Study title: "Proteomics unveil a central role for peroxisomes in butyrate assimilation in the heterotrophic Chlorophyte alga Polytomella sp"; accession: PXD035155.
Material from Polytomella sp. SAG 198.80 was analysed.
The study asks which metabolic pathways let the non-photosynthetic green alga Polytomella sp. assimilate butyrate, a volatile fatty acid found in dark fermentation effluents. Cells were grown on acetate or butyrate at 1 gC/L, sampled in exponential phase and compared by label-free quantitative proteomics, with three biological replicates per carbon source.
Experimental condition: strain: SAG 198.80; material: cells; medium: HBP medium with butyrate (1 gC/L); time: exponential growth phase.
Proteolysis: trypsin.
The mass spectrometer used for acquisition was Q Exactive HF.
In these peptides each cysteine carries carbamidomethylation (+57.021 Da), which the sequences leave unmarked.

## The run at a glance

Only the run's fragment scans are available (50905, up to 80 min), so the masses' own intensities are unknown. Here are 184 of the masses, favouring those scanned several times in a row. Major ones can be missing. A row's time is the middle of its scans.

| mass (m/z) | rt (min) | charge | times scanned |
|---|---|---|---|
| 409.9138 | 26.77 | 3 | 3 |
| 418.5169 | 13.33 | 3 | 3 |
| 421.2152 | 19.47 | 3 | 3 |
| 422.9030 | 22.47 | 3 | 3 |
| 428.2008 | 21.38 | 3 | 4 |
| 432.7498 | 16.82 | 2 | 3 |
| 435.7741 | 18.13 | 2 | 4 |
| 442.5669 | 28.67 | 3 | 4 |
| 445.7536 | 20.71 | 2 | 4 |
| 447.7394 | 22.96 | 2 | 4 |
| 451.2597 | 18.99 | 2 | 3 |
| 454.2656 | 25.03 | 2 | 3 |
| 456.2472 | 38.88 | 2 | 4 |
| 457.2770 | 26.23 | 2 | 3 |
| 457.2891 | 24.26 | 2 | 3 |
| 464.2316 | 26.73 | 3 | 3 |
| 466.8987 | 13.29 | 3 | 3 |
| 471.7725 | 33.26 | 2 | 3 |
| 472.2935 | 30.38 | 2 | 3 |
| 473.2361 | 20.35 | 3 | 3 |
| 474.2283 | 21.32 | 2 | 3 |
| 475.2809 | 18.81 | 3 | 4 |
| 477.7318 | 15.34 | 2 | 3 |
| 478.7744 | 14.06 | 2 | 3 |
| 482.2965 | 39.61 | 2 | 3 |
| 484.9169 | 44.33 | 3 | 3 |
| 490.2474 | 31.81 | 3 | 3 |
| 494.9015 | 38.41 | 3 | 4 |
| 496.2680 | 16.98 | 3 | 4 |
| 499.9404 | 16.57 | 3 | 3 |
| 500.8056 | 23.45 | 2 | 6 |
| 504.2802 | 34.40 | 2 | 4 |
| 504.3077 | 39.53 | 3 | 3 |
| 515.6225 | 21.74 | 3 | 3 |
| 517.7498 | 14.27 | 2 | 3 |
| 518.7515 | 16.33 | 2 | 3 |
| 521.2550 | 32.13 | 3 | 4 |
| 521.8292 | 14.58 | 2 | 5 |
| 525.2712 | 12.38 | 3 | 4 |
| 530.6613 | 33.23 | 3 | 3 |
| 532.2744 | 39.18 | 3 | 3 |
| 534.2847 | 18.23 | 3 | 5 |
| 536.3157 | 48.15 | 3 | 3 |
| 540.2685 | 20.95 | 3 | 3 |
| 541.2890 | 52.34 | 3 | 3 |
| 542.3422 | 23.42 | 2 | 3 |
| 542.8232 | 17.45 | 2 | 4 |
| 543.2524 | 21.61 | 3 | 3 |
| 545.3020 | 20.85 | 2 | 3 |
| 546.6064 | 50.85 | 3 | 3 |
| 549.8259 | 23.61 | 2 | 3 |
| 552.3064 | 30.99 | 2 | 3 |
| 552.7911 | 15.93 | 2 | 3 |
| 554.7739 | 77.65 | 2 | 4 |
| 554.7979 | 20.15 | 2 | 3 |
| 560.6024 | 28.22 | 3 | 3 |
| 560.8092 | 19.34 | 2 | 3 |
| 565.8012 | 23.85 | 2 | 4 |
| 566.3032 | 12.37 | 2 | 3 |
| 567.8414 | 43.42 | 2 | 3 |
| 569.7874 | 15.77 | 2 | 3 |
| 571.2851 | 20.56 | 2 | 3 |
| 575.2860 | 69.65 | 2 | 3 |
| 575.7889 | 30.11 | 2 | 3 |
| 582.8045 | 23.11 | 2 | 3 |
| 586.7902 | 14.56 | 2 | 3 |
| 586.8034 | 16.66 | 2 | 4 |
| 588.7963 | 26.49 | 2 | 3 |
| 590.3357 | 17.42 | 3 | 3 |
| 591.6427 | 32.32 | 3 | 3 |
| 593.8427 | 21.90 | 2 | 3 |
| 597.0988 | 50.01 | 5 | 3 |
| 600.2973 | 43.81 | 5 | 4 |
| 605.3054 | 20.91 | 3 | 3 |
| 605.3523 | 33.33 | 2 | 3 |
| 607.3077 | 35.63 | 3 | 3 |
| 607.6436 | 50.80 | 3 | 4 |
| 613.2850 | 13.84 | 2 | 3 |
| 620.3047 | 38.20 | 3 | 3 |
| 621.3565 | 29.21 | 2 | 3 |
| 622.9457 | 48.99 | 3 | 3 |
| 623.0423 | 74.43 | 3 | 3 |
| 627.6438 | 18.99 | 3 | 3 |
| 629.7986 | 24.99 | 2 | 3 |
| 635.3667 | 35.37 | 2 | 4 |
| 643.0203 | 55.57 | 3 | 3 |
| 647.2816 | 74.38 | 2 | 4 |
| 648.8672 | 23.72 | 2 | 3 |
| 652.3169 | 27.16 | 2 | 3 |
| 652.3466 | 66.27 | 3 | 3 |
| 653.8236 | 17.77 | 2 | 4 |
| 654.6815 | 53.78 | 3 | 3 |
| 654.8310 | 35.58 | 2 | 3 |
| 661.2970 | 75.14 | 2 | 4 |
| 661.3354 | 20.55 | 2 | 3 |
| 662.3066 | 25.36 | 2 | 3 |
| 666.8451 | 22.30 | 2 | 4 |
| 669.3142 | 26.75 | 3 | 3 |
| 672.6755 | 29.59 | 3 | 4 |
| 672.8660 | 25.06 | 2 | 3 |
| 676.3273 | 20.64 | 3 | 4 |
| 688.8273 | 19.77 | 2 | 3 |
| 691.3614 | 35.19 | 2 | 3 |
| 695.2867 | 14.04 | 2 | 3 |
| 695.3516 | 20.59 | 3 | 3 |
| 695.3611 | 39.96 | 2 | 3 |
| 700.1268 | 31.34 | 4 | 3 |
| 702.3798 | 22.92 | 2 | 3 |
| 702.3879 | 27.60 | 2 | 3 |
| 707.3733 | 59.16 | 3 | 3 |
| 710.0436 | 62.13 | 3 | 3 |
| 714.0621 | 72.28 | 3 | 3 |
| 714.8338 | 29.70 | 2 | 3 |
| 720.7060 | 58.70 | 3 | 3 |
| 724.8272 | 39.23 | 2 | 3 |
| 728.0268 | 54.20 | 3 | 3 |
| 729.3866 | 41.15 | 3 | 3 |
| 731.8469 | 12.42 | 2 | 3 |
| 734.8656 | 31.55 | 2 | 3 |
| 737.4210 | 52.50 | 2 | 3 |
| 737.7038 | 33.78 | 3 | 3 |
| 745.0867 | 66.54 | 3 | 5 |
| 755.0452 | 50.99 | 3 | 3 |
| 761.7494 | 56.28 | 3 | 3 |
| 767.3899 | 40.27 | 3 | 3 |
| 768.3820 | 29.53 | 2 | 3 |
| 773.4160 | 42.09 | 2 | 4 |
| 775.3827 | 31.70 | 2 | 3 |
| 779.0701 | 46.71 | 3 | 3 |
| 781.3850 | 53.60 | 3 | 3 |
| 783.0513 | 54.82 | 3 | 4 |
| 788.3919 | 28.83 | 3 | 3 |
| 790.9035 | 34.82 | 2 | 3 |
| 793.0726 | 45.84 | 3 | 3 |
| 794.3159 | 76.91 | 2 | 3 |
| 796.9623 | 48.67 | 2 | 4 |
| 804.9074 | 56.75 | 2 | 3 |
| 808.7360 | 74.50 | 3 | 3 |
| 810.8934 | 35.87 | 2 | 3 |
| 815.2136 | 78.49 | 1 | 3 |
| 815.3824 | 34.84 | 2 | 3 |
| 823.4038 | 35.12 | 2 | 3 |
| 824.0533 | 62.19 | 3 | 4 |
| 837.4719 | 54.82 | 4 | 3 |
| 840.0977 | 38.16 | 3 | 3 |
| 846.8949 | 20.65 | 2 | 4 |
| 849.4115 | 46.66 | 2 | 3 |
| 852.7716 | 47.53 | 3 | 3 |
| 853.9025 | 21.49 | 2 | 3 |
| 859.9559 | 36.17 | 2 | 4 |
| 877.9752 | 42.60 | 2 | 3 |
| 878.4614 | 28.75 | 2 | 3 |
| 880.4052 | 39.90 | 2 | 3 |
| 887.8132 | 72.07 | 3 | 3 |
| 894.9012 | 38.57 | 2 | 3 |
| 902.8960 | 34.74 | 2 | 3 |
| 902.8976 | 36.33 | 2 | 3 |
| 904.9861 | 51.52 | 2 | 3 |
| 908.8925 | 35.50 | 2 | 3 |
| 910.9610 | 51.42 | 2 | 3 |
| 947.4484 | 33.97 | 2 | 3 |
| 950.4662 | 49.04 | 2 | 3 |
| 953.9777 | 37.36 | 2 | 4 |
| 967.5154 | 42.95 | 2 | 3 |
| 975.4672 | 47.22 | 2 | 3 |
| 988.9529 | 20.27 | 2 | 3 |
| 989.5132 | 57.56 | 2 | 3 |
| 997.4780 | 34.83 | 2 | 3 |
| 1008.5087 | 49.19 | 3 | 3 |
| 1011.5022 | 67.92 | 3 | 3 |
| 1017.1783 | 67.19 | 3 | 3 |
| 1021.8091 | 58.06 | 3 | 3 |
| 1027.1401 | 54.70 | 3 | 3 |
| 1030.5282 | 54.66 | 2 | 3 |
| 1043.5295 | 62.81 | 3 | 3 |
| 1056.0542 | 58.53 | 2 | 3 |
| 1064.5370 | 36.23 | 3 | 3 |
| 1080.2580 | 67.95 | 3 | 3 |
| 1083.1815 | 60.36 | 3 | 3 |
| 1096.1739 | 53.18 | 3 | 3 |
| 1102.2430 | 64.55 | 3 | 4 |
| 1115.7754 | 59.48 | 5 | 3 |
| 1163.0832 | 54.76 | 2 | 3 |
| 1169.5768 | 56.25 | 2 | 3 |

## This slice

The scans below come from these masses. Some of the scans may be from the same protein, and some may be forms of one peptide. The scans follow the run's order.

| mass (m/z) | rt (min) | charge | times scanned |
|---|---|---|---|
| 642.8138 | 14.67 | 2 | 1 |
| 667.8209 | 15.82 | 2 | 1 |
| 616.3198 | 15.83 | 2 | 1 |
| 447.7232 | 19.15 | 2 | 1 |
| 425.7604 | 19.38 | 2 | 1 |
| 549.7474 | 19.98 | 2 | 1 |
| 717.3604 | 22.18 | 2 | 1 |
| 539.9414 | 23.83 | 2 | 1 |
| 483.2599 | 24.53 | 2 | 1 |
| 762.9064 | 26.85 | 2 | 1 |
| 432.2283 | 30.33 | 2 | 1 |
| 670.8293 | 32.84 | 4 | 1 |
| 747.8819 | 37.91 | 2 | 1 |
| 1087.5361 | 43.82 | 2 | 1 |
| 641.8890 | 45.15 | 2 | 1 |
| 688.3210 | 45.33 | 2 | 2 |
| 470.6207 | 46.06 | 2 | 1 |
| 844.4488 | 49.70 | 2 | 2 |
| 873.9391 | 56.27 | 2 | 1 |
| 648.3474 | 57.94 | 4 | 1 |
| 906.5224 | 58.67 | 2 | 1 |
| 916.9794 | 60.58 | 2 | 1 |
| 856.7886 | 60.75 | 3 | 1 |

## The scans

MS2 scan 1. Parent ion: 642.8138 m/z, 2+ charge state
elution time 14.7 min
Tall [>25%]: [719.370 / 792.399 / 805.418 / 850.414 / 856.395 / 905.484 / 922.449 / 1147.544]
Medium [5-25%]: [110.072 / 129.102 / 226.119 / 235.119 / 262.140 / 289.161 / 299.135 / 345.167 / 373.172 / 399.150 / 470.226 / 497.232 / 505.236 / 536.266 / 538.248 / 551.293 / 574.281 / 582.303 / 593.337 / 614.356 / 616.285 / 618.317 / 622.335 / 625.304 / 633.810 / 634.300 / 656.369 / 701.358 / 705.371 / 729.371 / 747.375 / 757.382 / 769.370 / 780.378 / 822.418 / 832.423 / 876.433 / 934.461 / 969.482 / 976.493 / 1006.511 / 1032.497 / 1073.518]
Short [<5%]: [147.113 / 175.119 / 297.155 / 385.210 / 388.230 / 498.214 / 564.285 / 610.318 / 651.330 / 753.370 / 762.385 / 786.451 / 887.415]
Assignment: HPQAAEIFEDK, very strong
From: Betaine lipid synthase (PPAR00522_LOCUS6314, A0A7S0URH5, Polytomella parva)
Explained peaks: 922.45 = y8; 1147.54 = y10; 634.30 = b6; 1032.50 = y9-H2O; 729.37 = b7-H2O; 747.38 = b7; 345.17 = b3-H2O; 876.43 = b8-H2O; 538.25 = y4; 616.29 = b6-H2O; 497.23 = internal-PQAAE; 633.81 = precursor-H2O^2+; 262.14 = y2; 235.12 = b2; 373.17 = y3-H2O; 574.28 = y10^2+; 110.07 = H immonium; 129.10 = y1-H2O; 780.38 = y6; 651.33 = y5; 147.11 = y1; 297.16 = internal-PQA; 385.21 = internal-AAEI; 610.32 = internal-PQAAEI

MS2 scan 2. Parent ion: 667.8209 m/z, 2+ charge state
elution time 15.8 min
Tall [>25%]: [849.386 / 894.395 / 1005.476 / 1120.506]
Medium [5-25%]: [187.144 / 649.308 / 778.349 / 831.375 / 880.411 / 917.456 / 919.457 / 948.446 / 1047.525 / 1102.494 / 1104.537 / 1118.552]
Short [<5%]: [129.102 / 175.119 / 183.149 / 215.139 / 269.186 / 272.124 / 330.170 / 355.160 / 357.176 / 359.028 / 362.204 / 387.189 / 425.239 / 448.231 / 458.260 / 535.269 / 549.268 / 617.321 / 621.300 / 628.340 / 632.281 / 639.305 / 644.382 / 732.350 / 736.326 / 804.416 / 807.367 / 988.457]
Assignment: TLDGVAENSCLR, very strong
From: Betaine lipid synthase (PPAR00522_LOCUS6314, A0A7S0URH5, Polytomella parva)
Explained peaks: 1120.51 = y10; 849.39 = y7; 1005.48 = y9; 778.35 = y6; 649.31 = y5; 1102.49 = y10-H2O; 187.14 = a2; 948.45 = y8; 831.38 = y7-H2O; 988.46 = y9-NH3; 535.27 = y4; 215.14 = b2; 175.12 = y1; 387.19 = b4; 632.28 = y5-NH3; 330.17 = b3; 272.12 = internal-DGV; 448.23 = y3; 357.18 = internal-GVAE
Looks chimeric with: MTPISADQMAGSK (2+, m/z 668.82): 362.20 = y4; 621.30 = y6; 736.33 = y7; 807.37 = y8; 894.40 = y9; 1104.54 = y11

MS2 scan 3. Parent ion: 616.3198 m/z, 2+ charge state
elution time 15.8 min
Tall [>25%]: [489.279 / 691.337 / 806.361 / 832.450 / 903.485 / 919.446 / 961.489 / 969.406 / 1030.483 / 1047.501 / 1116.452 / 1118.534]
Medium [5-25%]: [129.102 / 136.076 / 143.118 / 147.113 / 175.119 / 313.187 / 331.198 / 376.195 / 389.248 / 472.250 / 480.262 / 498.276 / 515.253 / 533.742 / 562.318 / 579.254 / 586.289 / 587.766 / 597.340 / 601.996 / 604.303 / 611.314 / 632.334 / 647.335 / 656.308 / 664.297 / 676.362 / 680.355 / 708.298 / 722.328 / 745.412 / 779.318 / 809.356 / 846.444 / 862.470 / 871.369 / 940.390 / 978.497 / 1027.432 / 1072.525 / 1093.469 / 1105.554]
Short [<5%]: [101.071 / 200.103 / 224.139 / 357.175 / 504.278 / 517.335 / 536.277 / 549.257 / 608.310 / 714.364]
Assignment: AAQESLQDTLR, very strong
From: Uncharacterized protein (PPAR00522_LOCUS20864, A0A7S0VIL0, Polytomella parva)
Explained peaks: 961.49 = y8; 832.45 = y7; 745.41 = y6; 632.33 = y5; 1072.53 = y9-NH3; 175.12 = y1; 472.25 = y8-H2O^2+; 389.25 = y3; 504.28 = y4; 536.28 = y9-H2O^2+; 101.07 = Q immonium

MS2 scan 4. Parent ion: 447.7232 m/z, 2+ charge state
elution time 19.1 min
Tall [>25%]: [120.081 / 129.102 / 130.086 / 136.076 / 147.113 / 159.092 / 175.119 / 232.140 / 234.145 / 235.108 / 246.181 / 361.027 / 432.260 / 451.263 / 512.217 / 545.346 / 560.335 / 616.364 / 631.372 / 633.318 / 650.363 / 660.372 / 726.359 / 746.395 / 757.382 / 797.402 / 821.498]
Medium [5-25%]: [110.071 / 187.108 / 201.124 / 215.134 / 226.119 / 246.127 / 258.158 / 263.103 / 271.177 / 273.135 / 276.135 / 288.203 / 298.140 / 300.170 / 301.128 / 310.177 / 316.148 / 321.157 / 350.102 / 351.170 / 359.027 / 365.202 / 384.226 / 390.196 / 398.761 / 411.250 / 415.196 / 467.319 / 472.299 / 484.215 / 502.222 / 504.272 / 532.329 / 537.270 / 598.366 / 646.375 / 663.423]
Assignment: M[Oxidation]SDLWVK, very strong
From: Tryptophan synthase beta chain-like PALP domain-containing protein (PPAR00522_LOCUS4657, A0A7S0UPV5, Polytomella parva)
Explained peaks: 432.26 = y3; 545.35 = y4; 129.10 = y1-H2O; 660.37 = y5; 147.11 = y1; 246.18 = y2; 159.09 = W immonium; 130.09 = y1-NH3; 415.20 = internal-DLW; 298.14 = internal-SDL-H2O; 350.10 = b3; 316.15 = internal-SDL; 365.20 = y6-H2O^2+

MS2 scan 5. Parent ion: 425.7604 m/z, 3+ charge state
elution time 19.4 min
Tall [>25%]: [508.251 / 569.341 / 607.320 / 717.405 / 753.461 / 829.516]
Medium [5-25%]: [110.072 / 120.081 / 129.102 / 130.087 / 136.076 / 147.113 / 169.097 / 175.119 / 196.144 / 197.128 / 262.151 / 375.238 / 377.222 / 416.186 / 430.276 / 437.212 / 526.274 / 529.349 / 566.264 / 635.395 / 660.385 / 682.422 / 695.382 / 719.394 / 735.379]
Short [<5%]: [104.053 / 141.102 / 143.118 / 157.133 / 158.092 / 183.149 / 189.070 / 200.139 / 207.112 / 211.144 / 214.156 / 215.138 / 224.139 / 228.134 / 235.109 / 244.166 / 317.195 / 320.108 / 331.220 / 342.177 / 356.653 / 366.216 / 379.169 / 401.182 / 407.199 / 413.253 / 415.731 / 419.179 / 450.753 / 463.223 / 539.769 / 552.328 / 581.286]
Assignment: unidentified

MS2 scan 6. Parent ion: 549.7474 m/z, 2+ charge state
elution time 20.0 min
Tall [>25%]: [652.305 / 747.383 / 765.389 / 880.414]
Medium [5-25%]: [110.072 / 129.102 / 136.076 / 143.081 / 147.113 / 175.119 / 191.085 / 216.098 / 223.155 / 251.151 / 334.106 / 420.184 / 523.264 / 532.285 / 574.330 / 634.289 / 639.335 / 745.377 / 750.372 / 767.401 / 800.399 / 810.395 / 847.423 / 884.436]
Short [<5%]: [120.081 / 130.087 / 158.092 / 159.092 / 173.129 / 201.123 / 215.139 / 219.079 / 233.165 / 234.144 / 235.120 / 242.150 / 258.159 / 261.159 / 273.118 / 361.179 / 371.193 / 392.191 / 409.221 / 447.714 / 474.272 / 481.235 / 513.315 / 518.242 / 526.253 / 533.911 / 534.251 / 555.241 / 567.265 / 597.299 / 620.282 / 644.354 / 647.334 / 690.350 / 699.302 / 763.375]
Assignment: SMDLENYAR, very strong
From: G domain-containing protein (PPAR00522_LOCUS21345, A0A7S0YSZ5, Polytomella parva)
Explained peaks: 880.41 = y7; 765.39 = y6; 652.31 = y5; 747.38 = y6-H2O; 175.12 = y1; 523.26 = y4; 634.29 = y5-H2O; 191.09 = a2; 334.11 = b3; 136.08 = Y immonium; 219.08 = b2; 392.19 = y3-NH3; 409.22 = y3; 158.09 = y1-NH3

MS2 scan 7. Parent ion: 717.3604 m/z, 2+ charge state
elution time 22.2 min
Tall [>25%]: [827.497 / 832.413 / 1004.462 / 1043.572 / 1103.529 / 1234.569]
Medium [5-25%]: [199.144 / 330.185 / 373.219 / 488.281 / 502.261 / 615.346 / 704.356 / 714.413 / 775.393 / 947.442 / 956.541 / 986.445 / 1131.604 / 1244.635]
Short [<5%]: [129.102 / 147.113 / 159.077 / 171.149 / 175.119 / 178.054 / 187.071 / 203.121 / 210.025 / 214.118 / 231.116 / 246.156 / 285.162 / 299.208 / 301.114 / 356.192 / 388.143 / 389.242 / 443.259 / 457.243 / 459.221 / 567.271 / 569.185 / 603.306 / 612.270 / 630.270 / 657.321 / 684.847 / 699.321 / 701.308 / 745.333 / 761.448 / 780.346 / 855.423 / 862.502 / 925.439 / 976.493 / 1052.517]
Assignment: VVMVGDGATDLEAR picked at isotope +1, very strong
From: phosphoserine phosphatase (PPAR00522_LOCUS17024, A0A7S0V9Q1, Polytomella parva)
Explained peaks: 1004.46 = y10; 1103.53 = y11; 832.41 = y8; 1234.57 = y12; 947.44 = y9; 488.28 = y4; 199.14 = b2; 704.36 = y6; 986.45 = y10-H2O; 775.39 = y7; 330.19 = b3; 603.31 = y5; 171.15 = a2; 175.12 = y1; 203.12 = internal-VM-CO; 246.16 = y2; 301.11 = internal-GDGA; 231.12 = internal-VM

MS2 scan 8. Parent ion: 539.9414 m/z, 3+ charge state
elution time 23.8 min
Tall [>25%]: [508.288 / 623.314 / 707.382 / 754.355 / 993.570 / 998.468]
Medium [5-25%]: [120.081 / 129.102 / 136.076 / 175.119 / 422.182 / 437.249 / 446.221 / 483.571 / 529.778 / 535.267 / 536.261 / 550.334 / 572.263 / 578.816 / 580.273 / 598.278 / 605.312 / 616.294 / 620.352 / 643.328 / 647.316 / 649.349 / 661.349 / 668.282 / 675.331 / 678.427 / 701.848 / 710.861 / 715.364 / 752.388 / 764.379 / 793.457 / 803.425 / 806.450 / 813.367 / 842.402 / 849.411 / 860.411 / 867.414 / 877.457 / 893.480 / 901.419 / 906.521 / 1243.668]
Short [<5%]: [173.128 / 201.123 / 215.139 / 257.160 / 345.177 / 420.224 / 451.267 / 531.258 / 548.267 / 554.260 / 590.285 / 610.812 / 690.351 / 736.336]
Assignment: TSGESYSLDKVIYR, very strong
From: Tryptophan synthase beta chain-like PALP domain-containing protein (PPAR00522_LOCUS4657, A0A7S0UPV5, Polytomella parva)
Explained peaks: 993.57 = y8; 1243.67 = y10; 793.46 = y6; 175.12 = y1; 715.36 = y12^2+; 678.43 = y5; 136.08 = Y immonium; 550.33 = y4; 578.82 = y9^2+; 451.27 = y3

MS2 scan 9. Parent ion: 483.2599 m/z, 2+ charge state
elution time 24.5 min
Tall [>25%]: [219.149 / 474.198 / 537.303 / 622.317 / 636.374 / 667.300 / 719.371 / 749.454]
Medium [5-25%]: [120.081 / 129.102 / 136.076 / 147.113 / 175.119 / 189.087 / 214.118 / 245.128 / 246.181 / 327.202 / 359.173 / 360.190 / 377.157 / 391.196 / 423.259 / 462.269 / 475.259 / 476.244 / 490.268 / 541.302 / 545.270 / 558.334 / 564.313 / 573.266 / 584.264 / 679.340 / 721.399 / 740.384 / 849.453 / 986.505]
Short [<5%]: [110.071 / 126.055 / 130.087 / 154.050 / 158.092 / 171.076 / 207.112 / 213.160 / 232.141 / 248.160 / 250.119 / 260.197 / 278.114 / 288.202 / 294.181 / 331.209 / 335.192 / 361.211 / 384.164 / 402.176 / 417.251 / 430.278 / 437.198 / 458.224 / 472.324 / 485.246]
Assignment: FVPFNDVK, strong
From: Tryptophan synthase beta chain-like PALP domain-containing protein (PPAR00522_LOCUS4657, A0A7S0UPV5, Polytomella parva)
Explained peaks: 719.37 = y6; 474.20 = internal-PFND; 622.32 = y5; 219.15 = a2; 120.08 = F immonium; 246.18 = y2; 359.17 = internal-PFN; 360.19 = y6^2+; 573.27 = internal-PFNDV; 129.10 = y1-H2O; 147.11 = y1; 361.21 = y3; 130.09 = y1-NH3; 458.22 = y4-NH3

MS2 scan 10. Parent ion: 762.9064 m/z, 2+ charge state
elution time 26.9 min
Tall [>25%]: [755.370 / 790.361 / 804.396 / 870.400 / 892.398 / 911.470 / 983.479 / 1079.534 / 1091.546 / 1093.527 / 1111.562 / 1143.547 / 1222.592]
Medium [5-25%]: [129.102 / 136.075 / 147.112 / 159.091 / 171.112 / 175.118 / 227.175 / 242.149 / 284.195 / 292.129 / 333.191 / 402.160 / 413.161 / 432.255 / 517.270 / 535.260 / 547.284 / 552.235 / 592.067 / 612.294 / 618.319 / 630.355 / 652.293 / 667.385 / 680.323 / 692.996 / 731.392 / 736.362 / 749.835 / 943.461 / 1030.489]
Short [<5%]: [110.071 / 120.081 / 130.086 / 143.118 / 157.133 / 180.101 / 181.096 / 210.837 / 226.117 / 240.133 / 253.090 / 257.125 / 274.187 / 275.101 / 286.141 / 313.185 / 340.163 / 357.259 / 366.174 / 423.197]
Assignment: VAIQQLDHADVWK picked at isotope +2, very strong
From: Betaine lipid synthase (PPAR00522_LOCUS6314, A0A7S0URH5, Polytomella parva)
Explained peaks: 1093.53 = y9-H2O; 1091.55 = b10; 983.48 = y8; 870.40 = y7; 1222.59 = y10-NH3; 1111.56 = y9; 755.37 = y6; 618.32 = y5; 547.28 = y4; 432.26 = y3; 680.32 = b12-NH3^2+; 284.20 = b3; 171.11 = b2; 129.10 = y1-H2O; 333.19 = y2; 147.11 = y1; 159.09 = W immonium; 423.20 = internal-HADV; 286.14 = internal-ADV; 130.09 = y1-NH3; 143.12 = a2; 366.17 = internal-LDH; 110.07 = H immonium; 313.19 = internal-AIQ

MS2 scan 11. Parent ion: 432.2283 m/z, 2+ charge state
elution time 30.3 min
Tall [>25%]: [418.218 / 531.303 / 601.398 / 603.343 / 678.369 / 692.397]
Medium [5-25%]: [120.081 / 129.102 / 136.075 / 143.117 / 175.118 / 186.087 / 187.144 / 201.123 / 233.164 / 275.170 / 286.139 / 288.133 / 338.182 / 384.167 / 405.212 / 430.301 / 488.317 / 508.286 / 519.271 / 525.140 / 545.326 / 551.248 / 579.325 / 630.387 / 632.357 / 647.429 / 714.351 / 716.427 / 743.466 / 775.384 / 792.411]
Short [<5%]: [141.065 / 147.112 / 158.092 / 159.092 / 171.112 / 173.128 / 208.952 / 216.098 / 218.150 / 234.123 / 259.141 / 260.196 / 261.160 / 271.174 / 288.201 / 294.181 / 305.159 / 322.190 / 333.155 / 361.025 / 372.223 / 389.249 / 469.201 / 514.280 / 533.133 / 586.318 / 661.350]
Assignment: ANFLWGR, very strong
From: Betaine lipid synthase (PPAR00522_LOCUS6314, A0A7S0URH5, Polytomella parva)
Explained peaks: 678.37 = y5; 418.22 = y3; 531.30 = y4; 120.08 = F immonium; 175.12 = y1; 186.09 = b2; 233.16 = internal-FL-CO; 775.38 = y6-NH3; 792.41 = y6; 158.09 = a2; 159.09 = W immonium; 514.28 = y4-NH3; 333.16 = b3; 261.16 = internal-FL; 305.16 = a3

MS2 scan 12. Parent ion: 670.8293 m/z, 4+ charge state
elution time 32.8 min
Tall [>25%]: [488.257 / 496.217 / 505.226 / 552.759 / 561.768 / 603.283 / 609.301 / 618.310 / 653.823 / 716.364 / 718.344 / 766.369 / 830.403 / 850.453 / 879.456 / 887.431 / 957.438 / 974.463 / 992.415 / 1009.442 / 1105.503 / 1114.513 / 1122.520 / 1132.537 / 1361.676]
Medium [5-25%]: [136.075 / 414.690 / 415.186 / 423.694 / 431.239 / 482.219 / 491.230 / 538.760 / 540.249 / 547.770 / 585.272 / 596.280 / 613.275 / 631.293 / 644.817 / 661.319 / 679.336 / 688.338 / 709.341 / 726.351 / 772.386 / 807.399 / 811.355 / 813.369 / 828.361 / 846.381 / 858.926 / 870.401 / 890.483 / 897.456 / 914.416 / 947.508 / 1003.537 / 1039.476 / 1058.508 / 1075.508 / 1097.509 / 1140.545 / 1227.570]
Assignment: QHEHVSQYLLAELGTSGNLDGQQR, very strong
From: Eukaryotic translation initiation factor 2 subunit beta (PPAR00522_LOCUS9872, A0A7S0V415, Polytomella parva)
Explained peaks: 603.28 = y5; 887.43 = y8; 488.26 = y4; 561.77 = b9^2+; 974.46 = y9; 505.23 = b8^2+; 1122.52 = b9; 830.40 = y7; 716.36 = y6; 618.31 = b10^2+; 992.42 = b8-NH3; 1009.44 = b8; 1105.50 = b9-NH3; 1132.54 = y11; 766.37 = b13-NH3^2+; 552.76 = b9-H2O^2+; 718.34 = b12^2+; 957.44 = y9-NH3; 1114.51 = y11-H2O; 496.22 = b8-H2O^2+; 653.82 = b11^2+; 609.30 = b10-H2O^2+; 828.36 = b7-H2O; 870.40 = y8-NH3; 846.38 = b7; 709.34 = b12-H2O^2+; 644.82 = b11-H2O^2+; 613.28 = b5-H2O; 423.69 = b7^2+; 1075.51 = y10; 415.19 = b7-NH3^2+; 585.27 = y5-H2O; 414.69 = b7-H2O^2+; 631.29 = b5; 431.24 = y3; 136.08 = Y immonium

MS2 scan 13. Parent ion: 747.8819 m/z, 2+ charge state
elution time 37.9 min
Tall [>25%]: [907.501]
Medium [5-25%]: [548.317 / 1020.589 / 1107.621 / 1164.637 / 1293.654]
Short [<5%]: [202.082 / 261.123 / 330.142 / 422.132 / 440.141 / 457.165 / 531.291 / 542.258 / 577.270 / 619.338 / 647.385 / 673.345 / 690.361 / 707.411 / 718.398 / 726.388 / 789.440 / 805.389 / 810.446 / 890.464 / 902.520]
Assignment: NSEGSIPYVPYLR, very strong
From: Betaine lipid synthase (PPAR00522_LOCUS6314, A0A7S0URH5, Polytomella parva)
Explained peaks: 907.50 = y7; 1164.64 = y10; 548.32 = y4; 1107.62 = y9; 1020.59 = y8; 531.29 = y4-NH3; 457.17 = b5-H2O; 810.45 = y6; 647.39 = y5; 261.12 = internal-PY; 202.08 = b2

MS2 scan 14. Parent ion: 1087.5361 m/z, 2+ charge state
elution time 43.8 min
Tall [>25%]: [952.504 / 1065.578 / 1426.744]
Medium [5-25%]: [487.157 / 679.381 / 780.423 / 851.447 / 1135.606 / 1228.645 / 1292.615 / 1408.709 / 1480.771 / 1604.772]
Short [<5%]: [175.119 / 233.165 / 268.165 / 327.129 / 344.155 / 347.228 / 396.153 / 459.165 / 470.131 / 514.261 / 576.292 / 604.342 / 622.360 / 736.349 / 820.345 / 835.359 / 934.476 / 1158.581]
Assignment: FLPDNCPTYLTATGFQSLK picked at isotope +1, very strong
From: Betaine lipid synthase (PPAR00522_LOCUS6314, A0A7S0URH5, Polytomella parva)
Explained peaks: 1426.74 = y13; 952.50 = y9; 1065.58 = y10; 1228.65 = y11; 679.38 = y6; 851.45 = y8; 780.42 = y7; 487.16 = internal-PDNC; 327.13 = internal-PDN; 934.48 = y9-H2O; 604.34 = y5-H2O; 622.36 = y5; 233.17 = a2; 347.23 = y3

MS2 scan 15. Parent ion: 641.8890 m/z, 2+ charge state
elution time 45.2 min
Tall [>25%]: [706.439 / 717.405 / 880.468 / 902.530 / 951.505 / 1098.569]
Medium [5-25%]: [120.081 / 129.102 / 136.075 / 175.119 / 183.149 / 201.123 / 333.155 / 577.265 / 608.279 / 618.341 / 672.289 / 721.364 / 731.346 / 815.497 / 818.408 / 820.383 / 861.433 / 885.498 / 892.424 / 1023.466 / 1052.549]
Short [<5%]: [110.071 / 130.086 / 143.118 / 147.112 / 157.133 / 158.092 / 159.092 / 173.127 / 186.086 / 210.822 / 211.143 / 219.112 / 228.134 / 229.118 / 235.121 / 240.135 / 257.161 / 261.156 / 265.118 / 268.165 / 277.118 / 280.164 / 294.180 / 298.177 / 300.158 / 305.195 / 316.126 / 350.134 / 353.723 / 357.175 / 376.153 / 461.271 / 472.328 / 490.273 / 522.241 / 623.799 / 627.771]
Assignment: GLPISLLQNSIK, strong
From: Uncharacterized protein (PPAR00522_LOCUS20518, A0A7S0YRN1, Polytomella parva)
Explained peaks: 902.53 = y8; 815.50 = y7; 885.50 = y8-NH3; 129.10 = y1-H2O; 147.11 = y1; 130.09 = y1-NH3; 461.27 = y4; 268.17 = b3; 143.12 = a2
Looks chimeric with: NAFAYVQMLAR (2+, m/z 642.33): 175.12 = y1; 186.09 = b2; 333.16 = b3; 618.34 = y5; 717.41 = y6; 880.47 = y7; 951.51 = y8; 1098.57 = y9

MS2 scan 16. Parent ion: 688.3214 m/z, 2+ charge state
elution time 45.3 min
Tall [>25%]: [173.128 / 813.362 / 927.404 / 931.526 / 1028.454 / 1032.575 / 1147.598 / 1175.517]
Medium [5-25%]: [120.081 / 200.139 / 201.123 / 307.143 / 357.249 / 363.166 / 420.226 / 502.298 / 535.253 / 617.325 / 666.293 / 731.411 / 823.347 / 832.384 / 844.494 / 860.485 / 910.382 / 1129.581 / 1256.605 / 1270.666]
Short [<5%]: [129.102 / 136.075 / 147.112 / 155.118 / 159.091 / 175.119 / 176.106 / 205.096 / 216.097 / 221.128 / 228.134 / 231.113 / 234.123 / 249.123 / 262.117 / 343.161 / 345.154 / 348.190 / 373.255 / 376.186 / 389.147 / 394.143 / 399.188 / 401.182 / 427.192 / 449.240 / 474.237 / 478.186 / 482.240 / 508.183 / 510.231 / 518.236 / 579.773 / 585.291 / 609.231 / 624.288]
Assignment: TVFTNFMDLCK, very strong
From: Eukaryotic translation initiation factor 2 subunit beta (PPAR00522_LOCUS9872, A0A7S0V415, Polytomella parva)
Explained peaks: 1175.52 = y9; 1028.45 = y8; 927.40 = y7; 813.36 = y6; 173.13 = a2; 666.29 = y5; 535.25 = y4; 420.23 = y3; 307.14 = y2; 201.12 = b2; 120.08 = F immonium; 910.38 = y7-NH3; 363.17 = internal-FTN; 394.14 = internal-FMD; 508.18 = internal-NFMD; 345.15 = internal-FTN-H2O; 129.10 = y1-H2O; 249.12 = internal-FT; 510.23 = internal-FTNF; 221.13 = internal-FT-CO; 147.11 = y1; 262.12 = internal-NF; 216.10 = internal-TN; 348.19 = b3; 234.12 = internal-NF-CO; 449.24 = b4; 389.15 = internal-DLC; 231.11 = internal-FT-H2O

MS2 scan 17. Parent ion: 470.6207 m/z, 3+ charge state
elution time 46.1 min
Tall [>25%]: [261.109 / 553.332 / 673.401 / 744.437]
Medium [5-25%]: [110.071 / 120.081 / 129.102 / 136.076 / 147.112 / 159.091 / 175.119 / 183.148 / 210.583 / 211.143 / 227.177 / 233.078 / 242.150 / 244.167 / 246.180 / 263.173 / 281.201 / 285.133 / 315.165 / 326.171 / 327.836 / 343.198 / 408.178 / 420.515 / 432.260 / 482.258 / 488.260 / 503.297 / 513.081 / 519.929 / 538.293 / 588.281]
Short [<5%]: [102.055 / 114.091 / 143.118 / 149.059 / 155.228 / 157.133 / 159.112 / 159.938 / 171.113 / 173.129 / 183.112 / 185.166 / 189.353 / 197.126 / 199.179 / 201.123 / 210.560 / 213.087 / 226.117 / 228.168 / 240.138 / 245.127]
Assignment: VKDPLLAGLAWVK, very strong
From: ER lumen protein-retaining receptor (PPAR00522_LOCUS1781, A0A7S0YA94, Polytomella parva)
Explained peaks: 673.40 = y6; 744.44 = y7; 553.33 = b5; 503.30 = y4; 432.26 = y3; 129.10 = y1-H2O; 343.20 = b3; 242.15 = internal-LAG; 159.09 = W immonium; 326.17 = b3-NH3; 227.18 = internal-LL; 211.14 = b2-NH3; 147.11 = y1; 246.18 = y2; 143.12 = internal-GL-CO; 228.17 = b2; 199.18 = internal-LL-CO; 171.11 = internal-GL; 213.09 = internal-DP

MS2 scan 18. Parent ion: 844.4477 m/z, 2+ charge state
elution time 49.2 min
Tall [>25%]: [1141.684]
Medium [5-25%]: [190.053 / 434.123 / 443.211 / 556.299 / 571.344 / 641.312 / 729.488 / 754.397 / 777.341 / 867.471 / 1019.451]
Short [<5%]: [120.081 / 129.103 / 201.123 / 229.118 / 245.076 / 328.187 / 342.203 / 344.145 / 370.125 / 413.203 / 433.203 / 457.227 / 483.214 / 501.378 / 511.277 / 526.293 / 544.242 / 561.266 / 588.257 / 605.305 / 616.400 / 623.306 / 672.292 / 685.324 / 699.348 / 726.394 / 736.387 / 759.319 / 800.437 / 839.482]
Assignment: [Acetyl]-M[Oxidation]EDLPSLDLDLLKK, strong
From: Eukaryotic translation initiation factor 2 subunit beta (PPAR00522_LOCUS9872, A0A7S0V415, Polytomella parva)
Explained peaks: 1141.68 = y10; 190.05 = b1; 434.12 = b3; 641.31 = internal-PSLDLD; 571.34 = y10^2+; 729.49 = y6; 413.20 = internal-DLPS; 457.23 = internal-LDLD; 501.38 = y4; 229.12 = internal-DL; 370.13 = b3-CH4SO; 201.12 = internal-SL; 245.08 = internal-ED; 616.40 = y5; 344.15 = internal-DLD; 342.20 = internal-LDL; 129.10 = y1-H2O

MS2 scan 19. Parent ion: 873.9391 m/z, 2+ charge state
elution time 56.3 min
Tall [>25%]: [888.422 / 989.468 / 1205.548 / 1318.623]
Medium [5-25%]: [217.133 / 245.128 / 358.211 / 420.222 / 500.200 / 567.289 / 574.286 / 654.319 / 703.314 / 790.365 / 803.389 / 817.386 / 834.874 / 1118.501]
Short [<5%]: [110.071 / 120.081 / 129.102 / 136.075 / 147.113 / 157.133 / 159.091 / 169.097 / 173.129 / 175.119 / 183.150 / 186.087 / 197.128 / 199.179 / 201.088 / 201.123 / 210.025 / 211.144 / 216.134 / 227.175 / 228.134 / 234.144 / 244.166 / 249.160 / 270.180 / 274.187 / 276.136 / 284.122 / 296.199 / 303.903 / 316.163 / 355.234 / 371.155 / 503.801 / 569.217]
Assignment: LAPFLSETAYSFWSK, very strong
From: Betaine lipid synthase (PPAR00522_LOCUS6314, A0A7S0URH5, Polytomella parva)
Explained peaks: 1205.55 = y10; 1318.62 = y11; 989.47 = y8; 888.42 = y7; 817.39 = y6; 245.13 = internal-PF; 1118.50 = y9; 654.32 = y5; 217.13 = internal-PF-CO; 420.22 = y3; 567.29 = y4; 358.21 = internal-PFL; 574.29 = internal-PFLSE; 120.08 = F immonium; 234.14 = y2; 201.12 = internal-LS; 147.11 = y1; 316.16 = internal-APF; 159.09 = W immonium; 129.10 = y1-H2O; 136.08 = Y immonium; 157.13 = a2; 173.13 = internal-LS-CO; 169.10 = internal-AP; 216.13 = y2-H2O

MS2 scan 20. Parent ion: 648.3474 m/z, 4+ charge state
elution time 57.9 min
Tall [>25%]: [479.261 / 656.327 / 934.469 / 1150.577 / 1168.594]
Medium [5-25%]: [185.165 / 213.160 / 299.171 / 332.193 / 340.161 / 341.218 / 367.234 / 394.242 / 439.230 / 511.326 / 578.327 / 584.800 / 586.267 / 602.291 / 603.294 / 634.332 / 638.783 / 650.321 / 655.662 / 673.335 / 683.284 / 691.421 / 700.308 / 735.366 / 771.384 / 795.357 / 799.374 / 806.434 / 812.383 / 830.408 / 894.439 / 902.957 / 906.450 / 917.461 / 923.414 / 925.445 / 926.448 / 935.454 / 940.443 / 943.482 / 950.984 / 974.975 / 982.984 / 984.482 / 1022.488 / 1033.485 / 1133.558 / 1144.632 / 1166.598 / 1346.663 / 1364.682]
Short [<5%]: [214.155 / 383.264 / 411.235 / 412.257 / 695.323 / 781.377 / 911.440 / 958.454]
Assignment: no reliable match

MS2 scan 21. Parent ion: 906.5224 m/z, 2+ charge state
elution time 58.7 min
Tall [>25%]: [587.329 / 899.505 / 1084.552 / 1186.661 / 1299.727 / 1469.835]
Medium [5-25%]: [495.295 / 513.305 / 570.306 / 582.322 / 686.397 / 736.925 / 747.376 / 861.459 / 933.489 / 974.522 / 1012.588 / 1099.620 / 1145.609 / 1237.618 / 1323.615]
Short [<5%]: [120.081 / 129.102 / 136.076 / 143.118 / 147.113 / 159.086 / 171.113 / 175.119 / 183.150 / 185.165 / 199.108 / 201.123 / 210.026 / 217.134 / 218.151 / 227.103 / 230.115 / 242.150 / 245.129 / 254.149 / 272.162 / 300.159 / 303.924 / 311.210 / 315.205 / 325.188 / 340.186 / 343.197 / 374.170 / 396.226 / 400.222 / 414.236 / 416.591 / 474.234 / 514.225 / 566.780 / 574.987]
Assignment: AVTAGLLSSLGGVVPPFAR, very strong
From: Uncharacterized protein (PPAR00522_LOCUS14333, A0A7S0VCV6, Polytomella parva)
Explained peaks: 1186.66 = y12; 587.33 = y5; 899.51 = y9; 1299.73 = y13; 1469.84 = y15; 1099.62 = y11; 570.31 = y5-NH3; 1012.59 = y10; 686.40 = y6; 513.31 = b6; 495.30 = b6-H2O; 175.12 = y1; 325.19 = b4-H2O; 400.22 = b5; 120.08 = F immonium; 217.13 = internal-PF-CO; 245.13 = internal-PF; 315.21 = a4; 242.15 = internal-AGL; 343.20 = b4; 171.11 = b2; 254.15 = b3-H2O; 143.12 = a2; 201.12 = internal-VT; 230.12 = internal-TAG; 272.16 = b3

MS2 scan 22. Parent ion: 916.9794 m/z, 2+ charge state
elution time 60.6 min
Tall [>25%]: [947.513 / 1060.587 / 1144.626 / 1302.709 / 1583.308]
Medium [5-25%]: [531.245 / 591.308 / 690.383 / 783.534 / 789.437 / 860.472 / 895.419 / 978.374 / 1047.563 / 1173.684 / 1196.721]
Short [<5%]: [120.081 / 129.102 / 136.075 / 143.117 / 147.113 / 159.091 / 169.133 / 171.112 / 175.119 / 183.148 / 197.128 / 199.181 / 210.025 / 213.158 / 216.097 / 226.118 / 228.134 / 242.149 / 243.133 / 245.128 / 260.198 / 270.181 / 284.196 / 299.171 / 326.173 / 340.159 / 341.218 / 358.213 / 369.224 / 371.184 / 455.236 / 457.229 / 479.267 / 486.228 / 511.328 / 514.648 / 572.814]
Assignment: SVTNEELISAVVSEISR, very strong
From: Uncharacterized protein (PPAR00522_LOCUS12770, A0A7S0V3Y5, Polytomella parva)
Explained peaks: 947.51 = y9; 1302.71 = y12; 1060.59 = y10; 1173.68 = y11; 860.47 = y8; 789.44 = y7; 531.25 = b5; 690.38 = y6; 591.31 = y5; 175.12 = y1; 270.18 = internal-AVV; 358.21 = y3-NH3; 245.13 = y2-NH3; 171.11 = internal-AV; 216.10 = internal-TN; 143.12 = internal-AV-CO; 243.13 = internal-EL

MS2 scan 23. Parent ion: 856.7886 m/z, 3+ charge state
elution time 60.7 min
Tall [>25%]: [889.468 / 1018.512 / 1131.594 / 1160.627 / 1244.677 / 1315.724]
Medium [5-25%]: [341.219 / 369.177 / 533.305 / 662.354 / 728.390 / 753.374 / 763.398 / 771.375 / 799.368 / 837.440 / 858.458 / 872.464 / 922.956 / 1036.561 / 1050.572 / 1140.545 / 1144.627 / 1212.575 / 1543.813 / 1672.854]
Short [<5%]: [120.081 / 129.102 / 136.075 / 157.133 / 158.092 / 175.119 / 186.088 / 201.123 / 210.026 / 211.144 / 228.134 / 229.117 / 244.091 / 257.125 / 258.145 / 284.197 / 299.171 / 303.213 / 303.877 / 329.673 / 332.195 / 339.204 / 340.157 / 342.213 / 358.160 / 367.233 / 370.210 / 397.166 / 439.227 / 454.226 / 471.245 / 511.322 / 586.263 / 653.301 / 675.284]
Assignment: LANAQGDILEDIALIENLEETKR, very strong
From: Uncharacterized protein (PPAR00522_LOCUS20518, A0A7S0YRN1, Polytomella parva)
Explained peaks: 1315.72 = y11; 1131.59 = y9; 1018.51 = y8; 1244.68 = y10; 889.47 = y7; 1543.81 = y13; 1672.85 = y14; 1140.55 = b11; 662.35 = y5; 872.46 = y7-NH3; 533.31 = y4; 358.16 = internal-LED; 653.30 = b7-NH3; 299.17 = b3; 471.25 = internal-DILE; 370.21 = b4; 157.13 = a2; 228.13 = internal-NL; 186.09 = internal-AN; 175.12 = y1; 201.12 = internal-DI-CO; 257.13 = internal-ANA; 303.21 = y2; 229.12 = internal-DI; 158.09 = y1-NH3; 244.09 = internal-EN; 342.21 = a4

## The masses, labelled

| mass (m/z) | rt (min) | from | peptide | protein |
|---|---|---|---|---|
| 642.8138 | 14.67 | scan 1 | HPQAAEIFEDK | Betaine lipid synthase (A0A7S0URH5) |
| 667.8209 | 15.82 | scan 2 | TLDGVAENSCLR | Betaine lipid synthase (A0A7S0URH5) |
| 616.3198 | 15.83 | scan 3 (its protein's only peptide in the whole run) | AAQESLQDTLR | Uncharacterized protein (A0A7S0VIL0) (rests on one peptide) |
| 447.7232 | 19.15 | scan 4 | M[Oxidation]SDLWVK | Tryptophan synthase beta chain-like PALP domain-containing protein (A0A7S0UPV5) |
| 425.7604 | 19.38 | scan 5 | not assigned | - |
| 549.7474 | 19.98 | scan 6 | SMDLENYAR | G domain-containing protein (A0A7S0YSZ5) |
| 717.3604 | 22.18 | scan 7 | VVMVGDGATDLEAR picked at isotope +1 | phosphoserine phosphatase (A0A7S0V9Q1) |
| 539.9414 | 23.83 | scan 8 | TSGESYSLDKVIYR | Tryptophan synthase beta chain-like PALP domain-containing protein (A0A7S0UPV5) |
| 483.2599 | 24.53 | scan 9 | FVPFNDVK | Tryptophan synthase beta chain-like PALP domain-containing protein (A0A7S0UPV5) |
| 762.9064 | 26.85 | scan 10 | VAIQQLDHADVWK picked at isotope +2 | Betaine lipid synthase (A0A7S0URH5) |
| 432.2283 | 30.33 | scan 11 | ANFLWGR | Betaine lipid synthase (A0A7S0URH5) |
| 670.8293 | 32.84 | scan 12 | QHEHVSQYLLAELGTSGNLDGQQR | Eukaryotic translation initiation factor 2 subunit beta (A0A7S0V415) |
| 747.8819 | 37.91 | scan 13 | NSEGSIPYVPYLR | Betaine lipid synthase (A0A7S0URH5) |
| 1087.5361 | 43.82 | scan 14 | FLPDNCPTYLTATGFQSLK picked at isotope +1 | Betaine lipid synthase (A0A7S0URH5) |
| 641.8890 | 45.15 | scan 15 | GLPISLLQNSIK | Uncharacterized protein (A0A7S0YRN1) |
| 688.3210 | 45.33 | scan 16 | TVFTNFMDLCK | Eukaryotic translation initiation factor 2 subunit beta (A0A7S0V415) |
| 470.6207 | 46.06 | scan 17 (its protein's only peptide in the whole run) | VKDPLLAGLAWVK | ER lumen protein-retaining receptor (A0A7S0YA94) (rests on one peptide) |
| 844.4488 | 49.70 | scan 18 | [Acetyl]-M[Oxidation]EDLPSLDLDLLKK | Eukaryotic translation initiation factor 2 subunit beta (A0A7S0V415) |
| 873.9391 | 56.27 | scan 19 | LAPFLSETAYSFWSK | Betaine lipid synthase (A0A7S0URH5) |
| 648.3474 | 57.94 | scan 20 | not assigned | - |
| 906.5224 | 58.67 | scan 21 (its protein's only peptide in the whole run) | AVTAGLLSSLGGVVPPFAR | Uncharacterized protein (A0A7S0VCV6) (rests on one peptide) |
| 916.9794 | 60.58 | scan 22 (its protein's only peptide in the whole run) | SVTNEELISAVVSEISR | Uncharacterized protein (A0A7S0V3Y5) (rests on one peptide) |
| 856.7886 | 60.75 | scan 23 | LANAQGDILEDIALIENLEETKR | Uncharacterized protein (A0A7S0YRN1) |

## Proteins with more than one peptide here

- Scans 1, 2, 10, 11, 13, 14 and 19: 7 peptides of Betaine lipid synthase (PPAR00522_LOCUS6314, A0A7S0URH5, Polytomella parva). These scans cover residues 71-77, 252-264, 359-371, 378-403, 516-527 and 541-559 of its 677 residues.
- Scans 4, 8 and 9: 3 peptides of Tryptophan synthase beta chain-like PALP domain-containing protein (PPAR00522_LOCUS4657, A0A7S0UPV5, Polytomella parva). These scans cover residues 55-62, 66-79 and 161-167 of its 274 residues.
- Scans 12, 16 and 18: 3 peptides of Eukaryotic translation initiation factor 2 subunit beta (PPAR00522_LOCUS9872, A0A7S0V415, Polytomella parva). These scans cover residues 1-14, 102-112 and 117-140 of its 217 residues.
- Scans 15 and 23: 2 peptides of Uncharacterized protein (PPAR00522_LOCUS20518, A0A7S0YRN1, Polytomella parva). These scans cover residues 1721-1743 and 2112-2123 of its 2604 residues.